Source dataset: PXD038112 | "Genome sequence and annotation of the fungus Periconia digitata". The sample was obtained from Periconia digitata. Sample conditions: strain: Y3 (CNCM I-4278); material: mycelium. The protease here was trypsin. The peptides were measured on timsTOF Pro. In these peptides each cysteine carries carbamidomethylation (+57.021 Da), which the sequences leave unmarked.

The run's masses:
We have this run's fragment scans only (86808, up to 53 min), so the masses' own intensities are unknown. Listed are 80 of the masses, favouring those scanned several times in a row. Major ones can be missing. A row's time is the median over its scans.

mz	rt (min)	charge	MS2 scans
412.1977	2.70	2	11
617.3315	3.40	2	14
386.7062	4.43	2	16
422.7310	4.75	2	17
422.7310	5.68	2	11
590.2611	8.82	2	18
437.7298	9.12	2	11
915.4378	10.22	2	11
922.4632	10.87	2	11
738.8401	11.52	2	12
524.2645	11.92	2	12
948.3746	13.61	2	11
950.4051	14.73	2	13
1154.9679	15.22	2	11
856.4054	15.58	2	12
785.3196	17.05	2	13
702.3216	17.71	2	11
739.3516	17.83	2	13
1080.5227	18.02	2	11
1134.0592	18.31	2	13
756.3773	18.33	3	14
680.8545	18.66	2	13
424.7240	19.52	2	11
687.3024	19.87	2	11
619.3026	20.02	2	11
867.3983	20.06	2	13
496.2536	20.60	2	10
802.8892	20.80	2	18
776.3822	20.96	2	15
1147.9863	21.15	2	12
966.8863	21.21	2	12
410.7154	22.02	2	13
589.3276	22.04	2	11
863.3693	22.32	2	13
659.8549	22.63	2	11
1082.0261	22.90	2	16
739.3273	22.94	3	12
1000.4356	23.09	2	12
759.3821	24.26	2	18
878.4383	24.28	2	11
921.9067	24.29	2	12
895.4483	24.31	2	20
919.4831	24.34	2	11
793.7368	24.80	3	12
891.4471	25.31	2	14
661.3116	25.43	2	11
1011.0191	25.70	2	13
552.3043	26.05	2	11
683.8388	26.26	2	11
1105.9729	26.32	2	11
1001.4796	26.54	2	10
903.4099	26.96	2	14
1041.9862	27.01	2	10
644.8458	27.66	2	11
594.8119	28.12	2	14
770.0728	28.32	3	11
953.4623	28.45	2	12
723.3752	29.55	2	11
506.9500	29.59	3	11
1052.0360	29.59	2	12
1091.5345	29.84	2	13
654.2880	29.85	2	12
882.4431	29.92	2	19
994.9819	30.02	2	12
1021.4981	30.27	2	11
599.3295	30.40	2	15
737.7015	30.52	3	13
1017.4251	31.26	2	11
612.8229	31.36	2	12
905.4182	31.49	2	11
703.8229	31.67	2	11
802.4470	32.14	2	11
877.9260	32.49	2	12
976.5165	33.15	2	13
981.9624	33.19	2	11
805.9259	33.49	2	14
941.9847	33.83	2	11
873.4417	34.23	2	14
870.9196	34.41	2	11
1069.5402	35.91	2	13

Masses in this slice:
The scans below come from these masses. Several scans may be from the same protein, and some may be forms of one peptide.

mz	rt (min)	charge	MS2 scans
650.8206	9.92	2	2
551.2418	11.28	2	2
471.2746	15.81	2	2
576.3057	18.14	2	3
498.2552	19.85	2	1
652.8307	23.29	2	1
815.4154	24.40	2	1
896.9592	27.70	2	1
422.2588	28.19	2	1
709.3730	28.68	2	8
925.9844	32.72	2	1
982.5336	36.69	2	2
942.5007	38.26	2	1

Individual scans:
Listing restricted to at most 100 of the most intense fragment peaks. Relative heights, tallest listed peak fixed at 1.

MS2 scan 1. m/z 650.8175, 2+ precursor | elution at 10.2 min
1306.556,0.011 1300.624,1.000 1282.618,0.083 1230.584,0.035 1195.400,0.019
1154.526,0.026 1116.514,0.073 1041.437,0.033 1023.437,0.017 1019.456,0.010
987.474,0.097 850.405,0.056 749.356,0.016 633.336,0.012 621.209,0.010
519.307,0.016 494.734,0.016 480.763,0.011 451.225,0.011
Peaks accounted for: 519.307: y5, 749.356: y7 +DD, 850.405: y8 +T, 987.474: y9 +H, 1116.514: y10 +E, 451.225: b4, 1041.437: b10, 1154.526: b11 +I, 1023.437: b10-H2O, 1300.624: parent
Shortlist:
1) ALEHTDDTSAIK (confidence 99%)

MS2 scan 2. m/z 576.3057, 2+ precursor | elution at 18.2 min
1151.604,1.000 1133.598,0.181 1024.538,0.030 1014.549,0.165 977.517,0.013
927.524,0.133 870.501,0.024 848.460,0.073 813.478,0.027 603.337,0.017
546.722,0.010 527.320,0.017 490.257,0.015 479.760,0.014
Peaks accounted for: 490.257: y4, 603.337: y5 +I, 813.478: y7 +PL, 870.501: y8 +G, 927.524: y9 +G, 1014.549: y10 +S, 977.517: b10, 1151.604: parent
Shortlist:
1) HSGGPLISLDR (confidence 99%)

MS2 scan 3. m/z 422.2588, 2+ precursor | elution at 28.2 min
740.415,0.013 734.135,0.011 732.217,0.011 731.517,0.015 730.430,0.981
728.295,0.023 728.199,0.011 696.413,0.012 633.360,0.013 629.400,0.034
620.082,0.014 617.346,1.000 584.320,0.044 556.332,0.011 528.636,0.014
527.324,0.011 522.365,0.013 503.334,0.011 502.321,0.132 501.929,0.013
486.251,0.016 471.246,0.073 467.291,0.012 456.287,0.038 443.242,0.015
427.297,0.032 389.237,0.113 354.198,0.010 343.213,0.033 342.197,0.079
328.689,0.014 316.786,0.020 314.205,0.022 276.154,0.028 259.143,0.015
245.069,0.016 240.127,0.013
Peaks accounted for: 276.154: y2 +EK, 389.237: y3 +L, 502.321: y4 +L, 617.346: y5 +D, 730.430: y6 +I, 342.197: b3 +IID, 314.205: a3
Shortlist:
1) IIDLLEK (confidence 50%)
2) LIDLLEK (confidence 50%)

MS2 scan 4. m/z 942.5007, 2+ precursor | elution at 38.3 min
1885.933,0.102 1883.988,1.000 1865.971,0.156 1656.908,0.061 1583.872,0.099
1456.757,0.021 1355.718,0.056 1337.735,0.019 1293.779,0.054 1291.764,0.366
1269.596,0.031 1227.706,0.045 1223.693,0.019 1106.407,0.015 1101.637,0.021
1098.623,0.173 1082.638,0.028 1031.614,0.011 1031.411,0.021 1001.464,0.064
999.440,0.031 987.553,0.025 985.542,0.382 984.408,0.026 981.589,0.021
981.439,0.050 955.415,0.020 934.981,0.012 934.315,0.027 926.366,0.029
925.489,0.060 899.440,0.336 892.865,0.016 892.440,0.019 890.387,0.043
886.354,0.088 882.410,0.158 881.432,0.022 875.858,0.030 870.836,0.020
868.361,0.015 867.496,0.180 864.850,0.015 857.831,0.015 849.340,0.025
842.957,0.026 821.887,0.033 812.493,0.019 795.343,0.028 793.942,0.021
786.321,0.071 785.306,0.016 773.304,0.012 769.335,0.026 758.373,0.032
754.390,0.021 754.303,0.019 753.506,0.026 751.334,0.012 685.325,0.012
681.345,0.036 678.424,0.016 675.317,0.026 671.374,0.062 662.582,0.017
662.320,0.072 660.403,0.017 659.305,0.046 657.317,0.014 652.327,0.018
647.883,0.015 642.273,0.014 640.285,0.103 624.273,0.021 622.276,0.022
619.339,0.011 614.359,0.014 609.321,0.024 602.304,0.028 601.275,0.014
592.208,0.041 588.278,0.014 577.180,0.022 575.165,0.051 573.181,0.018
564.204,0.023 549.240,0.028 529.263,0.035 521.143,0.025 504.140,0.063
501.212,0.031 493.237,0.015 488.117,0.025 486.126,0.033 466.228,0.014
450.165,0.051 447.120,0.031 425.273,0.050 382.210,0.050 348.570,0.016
Peaks accounted for: 450.165: y3 +CDR, 549.240: y4 +V, 662.320: y5 +I, 985.542: y8 +PLI, 1098.623: y9 +L, 1355.718: y11 +EQ, 1456.757: y12 +T, 529.263: b5, 899.440: b8 +EQL, 758.373: y6-NH3, 640.285: b6-H2O, 769.335: b7-NH3, 881.432: b8-H2O, 882.410: b8-NH3
Shortlist:
1) EANLTEQLPLIIVCDR (confidence 90%)
Probably co-isolated: CSDTGAPITIPVGPATLGR [z=2] - 614.359: y6, 671.374: y7, 867.496: y9, 1269.596: b13, 1291.764: y13

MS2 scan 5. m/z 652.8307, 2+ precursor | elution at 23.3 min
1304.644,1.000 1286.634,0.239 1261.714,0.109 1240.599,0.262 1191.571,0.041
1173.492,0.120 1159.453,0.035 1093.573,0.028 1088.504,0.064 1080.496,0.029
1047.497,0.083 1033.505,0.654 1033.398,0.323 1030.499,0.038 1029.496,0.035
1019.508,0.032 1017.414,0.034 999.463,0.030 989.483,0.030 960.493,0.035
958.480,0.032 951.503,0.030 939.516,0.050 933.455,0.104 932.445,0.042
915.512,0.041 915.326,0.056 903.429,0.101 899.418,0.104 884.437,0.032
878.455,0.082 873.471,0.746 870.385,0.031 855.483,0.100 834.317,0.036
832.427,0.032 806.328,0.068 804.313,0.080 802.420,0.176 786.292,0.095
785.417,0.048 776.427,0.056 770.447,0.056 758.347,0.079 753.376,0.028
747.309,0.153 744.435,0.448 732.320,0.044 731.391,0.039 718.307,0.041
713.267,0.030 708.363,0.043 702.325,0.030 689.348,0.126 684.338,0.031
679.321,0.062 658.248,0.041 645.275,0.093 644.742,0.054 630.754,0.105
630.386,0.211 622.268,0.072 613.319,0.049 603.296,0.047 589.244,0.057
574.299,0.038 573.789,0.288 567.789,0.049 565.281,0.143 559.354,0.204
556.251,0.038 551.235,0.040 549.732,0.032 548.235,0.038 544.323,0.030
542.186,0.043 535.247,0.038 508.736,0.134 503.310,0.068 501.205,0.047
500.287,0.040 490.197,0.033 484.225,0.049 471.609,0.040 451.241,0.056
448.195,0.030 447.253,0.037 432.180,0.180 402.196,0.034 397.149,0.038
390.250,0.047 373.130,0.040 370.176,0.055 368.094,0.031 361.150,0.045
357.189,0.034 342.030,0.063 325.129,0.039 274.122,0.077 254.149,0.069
Peaks accounted for: 559.354: y5, 630.386: y6 +A, 744.435: y7 +N, 873.471: y8 +E, 1033.505: y9 +C, 573.789: y10^2+ +L, 432.180: b4, 1029.496: b10, 508.736: y9-NH3^2+, 565.281: y10-NH3^2+, 254.149: b3-H2O, 658.248: b6-NH3, 786.292: b8-NH3, 361.150: SLC internal, 490.197: SLCE internal, 1030.499: b10 M+1
Shortlist:
1) ASLCENAGLLTR (confidence 99%)

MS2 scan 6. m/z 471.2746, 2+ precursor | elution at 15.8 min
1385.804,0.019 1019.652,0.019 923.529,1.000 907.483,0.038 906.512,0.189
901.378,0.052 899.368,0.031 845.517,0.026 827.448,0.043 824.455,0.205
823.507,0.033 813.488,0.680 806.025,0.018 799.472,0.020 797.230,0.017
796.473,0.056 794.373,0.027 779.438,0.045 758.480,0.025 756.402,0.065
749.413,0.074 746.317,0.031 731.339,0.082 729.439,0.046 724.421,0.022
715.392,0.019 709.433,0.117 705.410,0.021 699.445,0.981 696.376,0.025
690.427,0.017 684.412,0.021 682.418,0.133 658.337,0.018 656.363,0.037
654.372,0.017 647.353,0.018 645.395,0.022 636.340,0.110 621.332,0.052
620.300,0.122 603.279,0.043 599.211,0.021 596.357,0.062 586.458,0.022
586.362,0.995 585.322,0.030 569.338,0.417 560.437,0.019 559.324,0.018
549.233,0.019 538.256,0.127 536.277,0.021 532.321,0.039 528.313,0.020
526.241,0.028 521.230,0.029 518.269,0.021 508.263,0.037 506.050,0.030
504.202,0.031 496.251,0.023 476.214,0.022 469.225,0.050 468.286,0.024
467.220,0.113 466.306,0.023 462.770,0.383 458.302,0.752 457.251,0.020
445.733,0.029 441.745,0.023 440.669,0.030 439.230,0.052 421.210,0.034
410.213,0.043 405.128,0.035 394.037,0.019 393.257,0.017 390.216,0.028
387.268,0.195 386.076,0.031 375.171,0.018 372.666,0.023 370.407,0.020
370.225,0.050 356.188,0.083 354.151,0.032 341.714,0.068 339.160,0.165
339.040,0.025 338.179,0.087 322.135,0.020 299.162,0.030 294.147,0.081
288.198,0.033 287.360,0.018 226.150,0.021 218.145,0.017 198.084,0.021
Peaks accounted for: 288.198: y2 +IR, 387.268: y3 +V, 458.302: y4 +A, 586.362: y5 +Q, 699.445: y6 +L, 813.488: y7 +N, 356.188: b3 +QNL, 569.338: y5-NH3, 682.418: y6-NH3, 341.714: y6-NH3^2+, 338.179: b3-H2O, 339.160: b3-NH3, 467.220: b4-NH3, 538.256: b5-NH3, 636.340: b6-H2O
Shortlist:
1) QNLQAVIR (confidence 99%)

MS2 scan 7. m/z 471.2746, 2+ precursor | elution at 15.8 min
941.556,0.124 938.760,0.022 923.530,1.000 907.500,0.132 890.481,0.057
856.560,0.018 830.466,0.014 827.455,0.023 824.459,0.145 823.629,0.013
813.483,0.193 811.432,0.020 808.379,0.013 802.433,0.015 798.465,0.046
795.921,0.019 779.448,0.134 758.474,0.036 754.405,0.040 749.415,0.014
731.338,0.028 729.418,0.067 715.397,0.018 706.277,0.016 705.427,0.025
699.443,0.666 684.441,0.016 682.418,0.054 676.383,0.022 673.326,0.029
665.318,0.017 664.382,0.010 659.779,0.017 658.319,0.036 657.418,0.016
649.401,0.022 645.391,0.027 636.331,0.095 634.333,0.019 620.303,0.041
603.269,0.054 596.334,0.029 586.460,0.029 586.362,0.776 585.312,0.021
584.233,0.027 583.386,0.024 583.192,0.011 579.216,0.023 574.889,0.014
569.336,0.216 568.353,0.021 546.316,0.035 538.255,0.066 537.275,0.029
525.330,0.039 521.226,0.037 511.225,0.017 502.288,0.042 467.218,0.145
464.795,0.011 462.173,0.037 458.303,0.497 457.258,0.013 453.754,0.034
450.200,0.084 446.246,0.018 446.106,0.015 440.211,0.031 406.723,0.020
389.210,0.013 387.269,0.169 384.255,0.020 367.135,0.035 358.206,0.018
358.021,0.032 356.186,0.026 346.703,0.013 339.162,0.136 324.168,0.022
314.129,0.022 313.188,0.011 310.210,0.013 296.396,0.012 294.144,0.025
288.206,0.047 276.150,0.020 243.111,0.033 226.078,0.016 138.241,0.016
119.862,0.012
Same precursor as scan 6 and at about the same time. The peaks in common include that scan's b3, y2, y3, y4, y5, y6 and y7.
Peaks accounted for: 288.206: y2 +IR, 387.269: y3 +V, 458.303: y4 +A, 586.362: y5 +Q, 699.443: y6 +L, 813.483: y7 +N, 243.111: b2 +QN, 356.186: b3 +L, 569.336: y5-NH3, 682.418: y6-NH3, 226.078: b2-NH3, 339.162: b3-NH3, 467.218: b4-NH3, 537.275: b5-H2O, 538.255: b5-NH3, 636.331: b6-H2O, 749.415: b7-H2O
Shortlist:
1) QNLQAVIR (confidence 99%)

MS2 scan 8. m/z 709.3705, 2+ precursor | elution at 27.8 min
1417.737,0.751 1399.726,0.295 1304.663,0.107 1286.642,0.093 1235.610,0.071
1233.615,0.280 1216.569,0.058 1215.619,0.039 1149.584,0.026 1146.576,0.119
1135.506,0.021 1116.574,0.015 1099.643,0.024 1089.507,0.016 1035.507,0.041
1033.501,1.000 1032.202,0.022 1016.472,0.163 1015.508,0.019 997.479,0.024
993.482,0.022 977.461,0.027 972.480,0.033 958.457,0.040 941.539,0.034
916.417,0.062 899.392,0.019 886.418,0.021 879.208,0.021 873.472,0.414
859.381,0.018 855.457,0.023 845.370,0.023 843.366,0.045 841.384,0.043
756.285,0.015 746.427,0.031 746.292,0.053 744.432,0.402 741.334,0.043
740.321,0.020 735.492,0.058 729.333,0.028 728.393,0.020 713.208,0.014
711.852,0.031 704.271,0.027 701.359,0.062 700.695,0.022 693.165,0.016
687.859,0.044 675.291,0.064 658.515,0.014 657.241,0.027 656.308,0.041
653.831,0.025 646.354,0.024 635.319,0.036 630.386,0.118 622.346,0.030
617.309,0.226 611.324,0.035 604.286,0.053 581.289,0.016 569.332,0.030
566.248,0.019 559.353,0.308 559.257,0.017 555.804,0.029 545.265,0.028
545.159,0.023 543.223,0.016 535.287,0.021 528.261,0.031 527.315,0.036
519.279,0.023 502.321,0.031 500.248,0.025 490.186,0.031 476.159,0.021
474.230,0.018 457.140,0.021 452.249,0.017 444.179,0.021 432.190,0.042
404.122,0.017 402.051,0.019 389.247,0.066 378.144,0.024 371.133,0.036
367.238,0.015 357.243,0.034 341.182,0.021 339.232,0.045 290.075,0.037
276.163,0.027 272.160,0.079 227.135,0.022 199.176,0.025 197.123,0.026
Compared with scan 5, this peptide measures about 113.08 Da heavier. Shared peaks include that scan's y5, y6, y7, y8 and y9. Shifted by that mass: scan 5's b4 to 545.265 (b5 here).
Peaks accounted for: 276.163: y2 +TR, 389.247: y3 +L, 502.321: y4 +L, 559.353: y5 +G, 630.386: y6 +A, 744.432: y7 +N, 873.472: y8 +E, 1033.501: y9 +C, 1146.576: y10 +L, 1233.615: y11 +S, 617.309: y11^2+, 1304.663: y12 +A, 272.160: b3 +IAS, 545.265: b5 +LC, 859.381: b8 +ENA, 916.417: b9 +G, 855.457: y8-H2O, 1015.508: y9-H2O, 1016.472: y9-NH3, 1215.619: y11-H2O, 1216.569: y11-NH3, 1286.642: y12-H2O, 367.238: b4-H2O, 656.308: b6-H2O, 841.384: b8-H2O, 899.392: b9-NH3, 1417.737: parent, 404.122: CEN internal, 432.190: ASLC internal
Shortlist:
1) IASLCENAGLLTR (confidence 99%)

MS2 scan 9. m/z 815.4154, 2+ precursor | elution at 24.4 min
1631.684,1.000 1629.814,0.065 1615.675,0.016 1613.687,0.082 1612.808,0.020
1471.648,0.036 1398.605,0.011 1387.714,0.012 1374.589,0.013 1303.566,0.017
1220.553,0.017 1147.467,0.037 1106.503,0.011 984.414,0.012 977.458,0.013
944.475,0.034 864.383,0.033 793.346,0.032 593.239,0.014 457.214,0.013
Peaks accounted for: 944.475: y8, 1387.714: y13
Shortlist:
1) IEAATTVGQLNEVER (confidence 60%)

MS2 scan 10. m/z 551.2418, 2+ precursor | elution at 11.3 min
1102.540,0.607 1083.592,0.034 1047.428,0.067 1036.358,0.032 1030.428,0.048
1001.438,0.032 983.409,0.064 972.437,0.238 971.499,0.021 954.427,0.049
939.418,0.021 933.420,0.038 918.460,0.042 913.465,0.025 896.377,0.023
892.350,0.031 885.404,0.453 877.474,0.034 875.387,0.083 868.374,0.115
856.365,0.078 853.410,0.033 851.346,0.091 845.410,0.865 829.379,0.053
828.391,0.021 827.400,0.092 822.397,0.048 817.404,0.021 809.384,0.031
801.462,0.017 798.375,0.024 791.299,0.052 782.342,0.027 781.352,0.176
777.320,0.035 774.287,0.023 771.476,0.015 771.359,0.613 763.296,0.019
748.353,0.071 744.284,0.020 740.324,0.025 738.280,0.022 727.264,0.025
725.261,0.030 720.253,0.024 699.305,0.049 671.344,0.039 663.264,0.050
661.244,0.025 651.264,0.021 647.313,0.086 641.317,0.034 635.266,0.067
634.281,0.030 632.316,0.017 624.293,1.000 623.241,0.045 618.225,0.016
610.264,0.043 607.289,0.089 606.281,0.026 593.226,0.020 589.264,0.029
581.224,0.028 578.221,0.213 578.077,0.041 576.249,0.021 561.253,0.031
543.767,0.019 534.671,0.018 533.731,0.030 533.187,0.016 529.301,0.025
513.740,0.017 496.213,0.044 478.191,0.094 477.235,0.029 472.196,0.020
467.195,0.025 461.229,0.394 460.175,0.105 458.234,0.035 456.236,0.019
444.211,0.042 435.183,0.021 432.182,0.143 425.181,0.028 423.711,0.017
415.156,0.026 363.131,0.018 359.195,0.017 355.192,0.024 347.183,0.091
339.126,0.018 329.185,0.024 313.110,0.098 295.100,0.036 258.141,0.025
Peaks accounted for: 347.183: y3 +AEK, 461.229: y4 +N, 624.293: y5 +Y, 771.359: y6 +F, 885.404: y7 +N, 972.437: y8 +S, 478.191: b4, 258.141: y2-H2O, 329.185: y3-H2O, 444.211: y4-NH3, 606.281: y5-H2O, 868.374: y7-NH3, 954.427: y8-H2O, 313.110: b3-H2O, 460.175: b4-H2O, 623.241: b5-H2O, 738.280: b6-NH3, 425.181: NFY internal, 496.213: FYNA internal
Shortlist:
1) ESNFYNAEK (confidence 95%)

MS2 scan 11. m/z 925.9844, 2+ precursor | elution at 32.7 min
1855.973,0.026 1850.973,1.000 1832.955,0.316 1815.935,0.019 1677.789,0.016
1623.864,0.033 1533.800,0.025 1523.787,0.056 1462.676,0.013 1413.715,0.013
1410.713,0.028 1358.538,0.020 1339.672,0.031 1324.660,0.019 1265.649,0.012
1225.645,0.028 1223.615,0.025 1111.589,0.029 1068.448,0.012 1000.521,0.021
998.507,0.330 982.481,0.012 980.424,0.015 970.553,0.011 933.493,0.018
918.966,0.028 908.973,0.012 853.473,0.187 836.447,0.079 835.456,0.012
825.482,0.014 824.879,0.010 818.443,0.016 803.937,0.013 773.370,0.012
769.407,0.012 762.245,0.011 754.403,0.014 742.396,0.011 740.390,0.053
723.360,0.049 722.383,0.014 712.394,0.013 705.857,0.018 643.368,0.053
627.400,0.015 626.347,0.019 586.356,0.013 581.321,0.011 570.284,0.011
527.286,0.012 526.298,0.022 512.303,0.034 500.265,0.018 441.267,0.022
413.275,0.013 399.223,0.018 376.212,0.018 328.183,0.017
Peaks accounted for: 376.212: y3 +QTK, 586.356: y5 +PL, 643.368: y6 +G, 998.507: y9 +PEE, 1111.589: y10 +L, 1225.645: y11 +N, 1339.672: y12 +N, 1410.713: y13 +A, 705.857: y13^2+, 1523.787: y14 +L, 328.183: b3 +LDV, 441.267: b4 +L, 512.303: b5 +A, 626.347: b6 +N, 740.390: b7 +N, 853.473: b8 +L, 754.403: y7-H2O, 722.383: b7-H2O, 723.360: b7-NH3, 835.456: b8-H2O, 836.447: b8-NH3, 933.493: b9-NH3, 413.275: a4, 712.394: a7, 1850.973: parent, 399.223: DVLA internal
Shortlist:
1) LDVLANNLPEEGPLQTK (confidence 99%)

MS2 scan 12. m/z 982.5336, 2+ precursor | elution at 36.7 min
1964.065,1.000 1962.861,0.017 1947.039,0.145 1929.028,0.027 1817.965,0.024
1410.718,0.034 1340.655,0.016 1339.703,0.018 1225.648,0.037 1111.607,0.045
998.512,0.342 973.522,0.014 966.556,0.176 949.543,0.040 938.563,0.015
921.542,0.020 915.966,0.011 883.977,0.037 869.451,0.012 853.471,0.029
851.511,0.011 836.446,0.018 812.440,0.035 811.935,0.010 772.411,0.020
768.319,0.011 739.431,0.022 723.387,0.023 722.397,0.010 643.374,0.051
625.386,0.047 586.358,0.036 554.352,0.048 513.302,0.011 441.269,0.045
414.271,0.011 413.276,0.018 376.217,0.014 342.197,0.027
Compared with scan 11, this peptide measures about 113.10 Da heavier. Shared peaks include scan 11's y3, y5, y6, y9, y10, y11 and y13. Shifted by that mass: scan 11's b4 to 554.352 (b5 here), b5 to 625.386 (b6 here), b6 to 739.431 (b7 here), b7 to 853.471 (b8 here), b8 to 966.556 (b9 here).
Peaks accounted for: 376.217: y3 +QTK, 586.358: y5 +PL, 643.374: y6 +G, 772.411: y7 +E, 998.512: y9 +PE, 1111.607: y10 +L, 1225.648: y11 +N, 1410.718: y13 +AN, 811.935: y15^2+ +VL, 869.451: y16^2+ +D, 342.197: b3 +LLD, 441.269: b4 +V, 554.352: b5 +L, 625.386: b6 +A, 739.431: b7 +N, 853.471: b8 +N, 966.556: b9 +L, 1817.965: b17, 722.397: b7-NH3, 836.446: b8-NH3, 949.543: b9-NH3, 413.276: a4, 938.563: a9, 973.522: parent-H2O^2+, 1964.065: parent
Shortlist:
1) LLDVLANNLPEEGPLQTK (confidence 99%)

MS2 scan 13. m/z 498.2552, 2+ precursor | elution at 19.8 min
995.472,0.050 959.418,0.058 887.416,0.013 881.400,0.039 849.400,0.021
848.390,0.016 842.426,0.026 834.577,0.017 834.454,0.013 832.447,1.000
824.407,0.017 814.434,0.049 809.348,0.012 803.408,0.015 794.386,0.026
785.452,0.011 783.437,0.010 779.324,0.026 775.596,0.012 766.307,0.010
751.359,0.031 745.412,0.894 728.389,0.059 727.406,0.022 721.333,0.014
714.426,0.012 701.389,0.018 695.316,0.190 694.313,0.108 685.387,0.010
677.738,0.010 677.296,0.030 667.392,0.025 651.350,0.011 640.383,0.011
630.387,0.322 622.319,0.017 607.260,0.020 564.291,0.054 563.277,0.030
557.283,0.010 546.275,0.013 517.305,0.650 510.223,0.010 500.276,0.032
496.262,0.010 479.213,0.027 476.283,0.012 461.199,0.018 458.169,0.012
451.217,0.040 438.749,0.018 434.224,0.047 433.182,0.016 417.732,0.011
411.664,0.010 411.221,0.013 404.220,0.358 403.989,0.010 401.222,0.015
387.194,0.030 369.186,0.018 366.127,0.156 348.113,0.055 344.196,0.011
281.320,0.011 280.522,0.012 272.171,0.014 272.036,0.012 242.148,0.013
Peaks accounted for: 404.220: y4, 517.305: y5 +L, 630.387: y6 +L, 745.412: y7 +D, 832.447: y8 +S, 366.127: b3 +YSD, 479.213: b4 +L, 387.194: y4-NH3, 500.276: y5-NH3, 727.406: y7-H2O, 728.389: y7-NH3, 814.434: y8-H2O, 348.113: b3-H2O, 461.199: b4-H2O, 451.217: a4, 242.148: LGA internal
Shortlist:
1) YSDLLGATR (confidence 99%)

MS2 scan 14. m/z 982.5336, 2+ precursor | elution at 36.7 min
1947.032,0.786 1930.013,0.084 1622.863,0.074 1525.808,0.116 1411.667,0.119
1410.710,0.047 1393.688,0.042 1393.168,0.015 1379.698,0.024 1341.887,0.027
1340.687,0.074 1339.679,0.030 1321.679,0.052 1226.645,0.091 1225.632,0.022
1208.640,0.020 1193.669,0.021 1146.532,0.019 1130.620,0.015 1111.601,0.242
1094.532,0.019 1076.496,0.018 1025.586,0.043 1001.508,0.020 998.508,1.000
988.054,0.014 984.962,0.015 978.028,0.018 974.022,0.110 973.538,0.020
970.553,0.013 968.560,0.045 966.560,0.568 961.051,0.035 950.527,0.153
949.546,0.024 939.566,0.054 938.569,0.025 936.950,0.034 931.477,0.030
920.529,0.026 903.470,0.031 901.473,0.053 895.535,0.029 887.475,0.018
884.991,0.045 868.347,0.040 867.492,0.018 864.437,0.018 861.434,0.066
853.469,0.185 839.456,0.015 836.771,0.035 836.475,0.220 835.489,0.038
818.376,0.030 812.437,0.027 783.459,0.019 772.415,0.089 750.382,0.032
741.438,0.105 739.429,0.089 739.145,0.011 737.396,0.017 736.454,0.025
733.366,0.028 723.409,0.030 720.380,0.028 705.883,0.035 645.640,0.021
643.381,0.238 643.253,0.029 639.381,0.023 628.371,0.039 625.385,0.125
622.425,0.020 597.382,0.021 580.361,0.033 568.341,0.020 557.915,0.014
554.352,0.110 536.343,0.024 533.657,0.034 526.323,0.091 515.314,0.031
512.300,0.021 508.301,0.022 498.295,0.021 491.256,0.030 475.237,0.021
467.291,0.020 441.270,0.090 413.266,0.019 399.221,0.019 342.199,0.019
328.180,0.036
Same precursor as scan 12 and at about the same time. Recurring here: that scan's b8, b9, y6, y7, y9, y10, y11 and y13.
Peaks accounted for: 643.381: y6, 772.415: y7 +E, 998.508: y9 +PE, 1111.601: y10 +L, 1225.632: y11 +N, 1339.679: y12 +N, 1410.710: y13 +A, 1622.863: y15 +VL, 342.199: b3 +LLD, 441.270: b4 +V, 554.352: b5 +L, 625.385: b6 +A, 739.429: b7 +N, 853.469: b8 +N, 966.560: b9 +L, 1321.679: b12 +PEE, 568.341: y5-H2O, 1393.688: y13-NH3, 536.343: b5-H2O, 973.538: parent-H2O^2+, 974.022: parent-NH3^2+, 399.221: DVLA internal
Shortlist:
1) LLDVLANNLPEEGPLQTK (confidence 99%)

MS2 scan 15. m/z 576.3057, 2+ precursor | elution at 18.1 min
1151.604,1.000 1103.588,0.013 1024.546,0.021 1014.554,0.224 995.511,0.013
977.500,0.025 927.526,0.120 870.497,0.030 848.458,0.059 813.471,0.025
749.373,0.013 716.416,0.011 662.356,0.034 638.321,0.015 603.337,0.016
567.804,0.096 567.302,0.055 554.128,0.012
The same precursor as scan 2 and at about the same time. Shared peaks include that scan's b10, y5, y7, y8, y9 and y10.
Peaks accounted for: 603.337: y5, 716.416: y6 +L, 813.471: y7 +P, 870.497: y8 +G, 927.526: y9 +G, 1014.554: y10 +S, 662.356: b7, 749.373: b8 +S, 977.500: b10 +LD, 567.302: parent-H2O^2+, 567.804: parent-NH3^2+, 1151.604: parent
Shortlist:
1) HSGGPLISLDR (confidence 99%)

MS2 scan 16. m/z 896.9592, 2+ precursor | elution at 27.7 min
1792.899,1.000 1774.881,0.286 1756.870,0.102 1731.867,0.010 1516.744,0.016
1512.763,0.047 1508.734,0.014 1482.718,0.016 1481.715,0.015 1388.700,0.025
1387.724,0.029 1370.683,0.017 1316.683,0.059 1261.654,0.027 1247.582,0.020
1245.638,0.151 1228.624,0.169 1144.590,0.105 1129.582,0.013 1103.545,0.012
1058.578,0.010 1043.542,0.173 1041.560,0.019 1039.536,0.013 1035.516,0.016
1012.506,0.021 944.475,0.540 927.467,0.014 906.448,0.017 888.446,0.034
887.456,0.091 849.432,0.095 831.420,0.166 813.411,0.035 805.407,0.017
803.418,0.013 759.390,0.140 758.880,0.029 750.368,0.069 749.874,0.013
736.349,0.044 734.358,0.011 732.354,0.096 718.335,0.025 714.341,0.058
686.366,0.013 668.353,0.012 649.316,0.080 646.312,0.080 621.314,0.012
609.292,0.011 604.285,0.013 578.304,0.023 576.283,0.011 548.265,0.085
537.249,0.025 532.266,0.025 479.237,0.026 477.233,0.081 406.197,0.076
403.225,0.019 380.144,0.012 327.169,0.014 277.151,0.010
Peaks accounted for: 403.225: y3 +VER, 532.266: y4 +E, 646.312: y5 +N, 759.390: y6 +L, 887.456: y7 +Q, 944.475: y8 +G, 1043.542: y9 +V, 1144.590: y10 +T, 1245.638: y11 +T, 1316.683: y12 +A, 1387.724: y13 +A, 1516.744: y14 +E, 758.880: y14^2+, 277.151: b2 +YI, 406.197: b3 +E, 477.233: b4 +A, 548.265: b5 +A, 649.316: b6 +T, 750.368: b7 +T, 849.432: b8 +V, 906.448: b9 +G, 1261.654: b12 +QLN, 927.467: y8-NH3, 1228.624: y11-NH3, 1370.683: y13-NH3, 749.874: y14-H2O^2+, 732.354: b7-H2O, 831.420: b8-H2O, 1129.582: b11-H2O, 888.446: parent-NH3^2+, 1792.899: parent
Shortlist:
1) YIEAATTVGQLNEVER (confidence 99%)

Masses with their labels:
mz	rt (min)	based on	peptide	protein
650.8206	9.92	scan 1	ALEHTDDTSAIK	Clathrin heavy chain (A0A9W4XRF2)
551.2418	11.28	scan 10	ESNFYNAEK	Clathrin heavy chain (A0A9W4XRF2)
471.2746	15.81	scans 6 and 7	QNLQAVIR	Clathrin heavy chain (A0A9W4XRF2)
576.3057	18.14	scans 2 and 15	HSGGPLISLDR	Clathrin heavy chain (A0A9W4XRF2)
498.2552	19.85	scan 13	YSDLLGATR	Clathrin heavy chain (A0A9W4XRF2)
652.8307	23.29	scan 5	ASLCENAGLLTR	Clathrin heavy chain (A0A9W4XRF2)
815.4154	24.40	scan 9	IEAATTVGQLNEVER (uncertain)	Clathrin heavy chain (A0A9W4XRF2), if the peptide is right
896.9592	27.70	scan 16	YIEAATTVGQLNEVER	Clathrin heavy chain (A0A9W4XRF2)
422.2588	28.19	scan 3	IIDLLEK (I or L uncertain)	Clathrin heavy chain (A0A9W4XRF2)
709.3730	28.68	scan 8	IASLCENAGLLTR	Clathrin heavy chain (A0A9W4XRF2)
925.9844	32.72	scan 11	LDVLANNLPEEGPLQTK	Clathrin heavy chain (A0A9W4XRF2)
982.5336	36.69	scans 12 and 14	LLDVLANNLPEEGPLQTK	Clathrin heavy chain (A0A9W4XRF2)
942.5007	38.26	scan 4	EANLTEQLPLIIVCDR	Clathrin heavy chain (A0A9W4XRF2)

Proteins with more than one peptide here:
- Scans 1, 2, 3, 4, 5, 6, 7, 8, 10, 11, 12, 13, 14, 15 and 16: 12 peptides of Clathrin heavy chain (PDIGIT_LOCUS14676, A0A9W4XRF2). These scans cover residues 547-557, 575-592, 622-646, 686-693, 698-713, 740-755, 759-767 and 774-789 of its 1683 residues. Scan 9 may belong here too.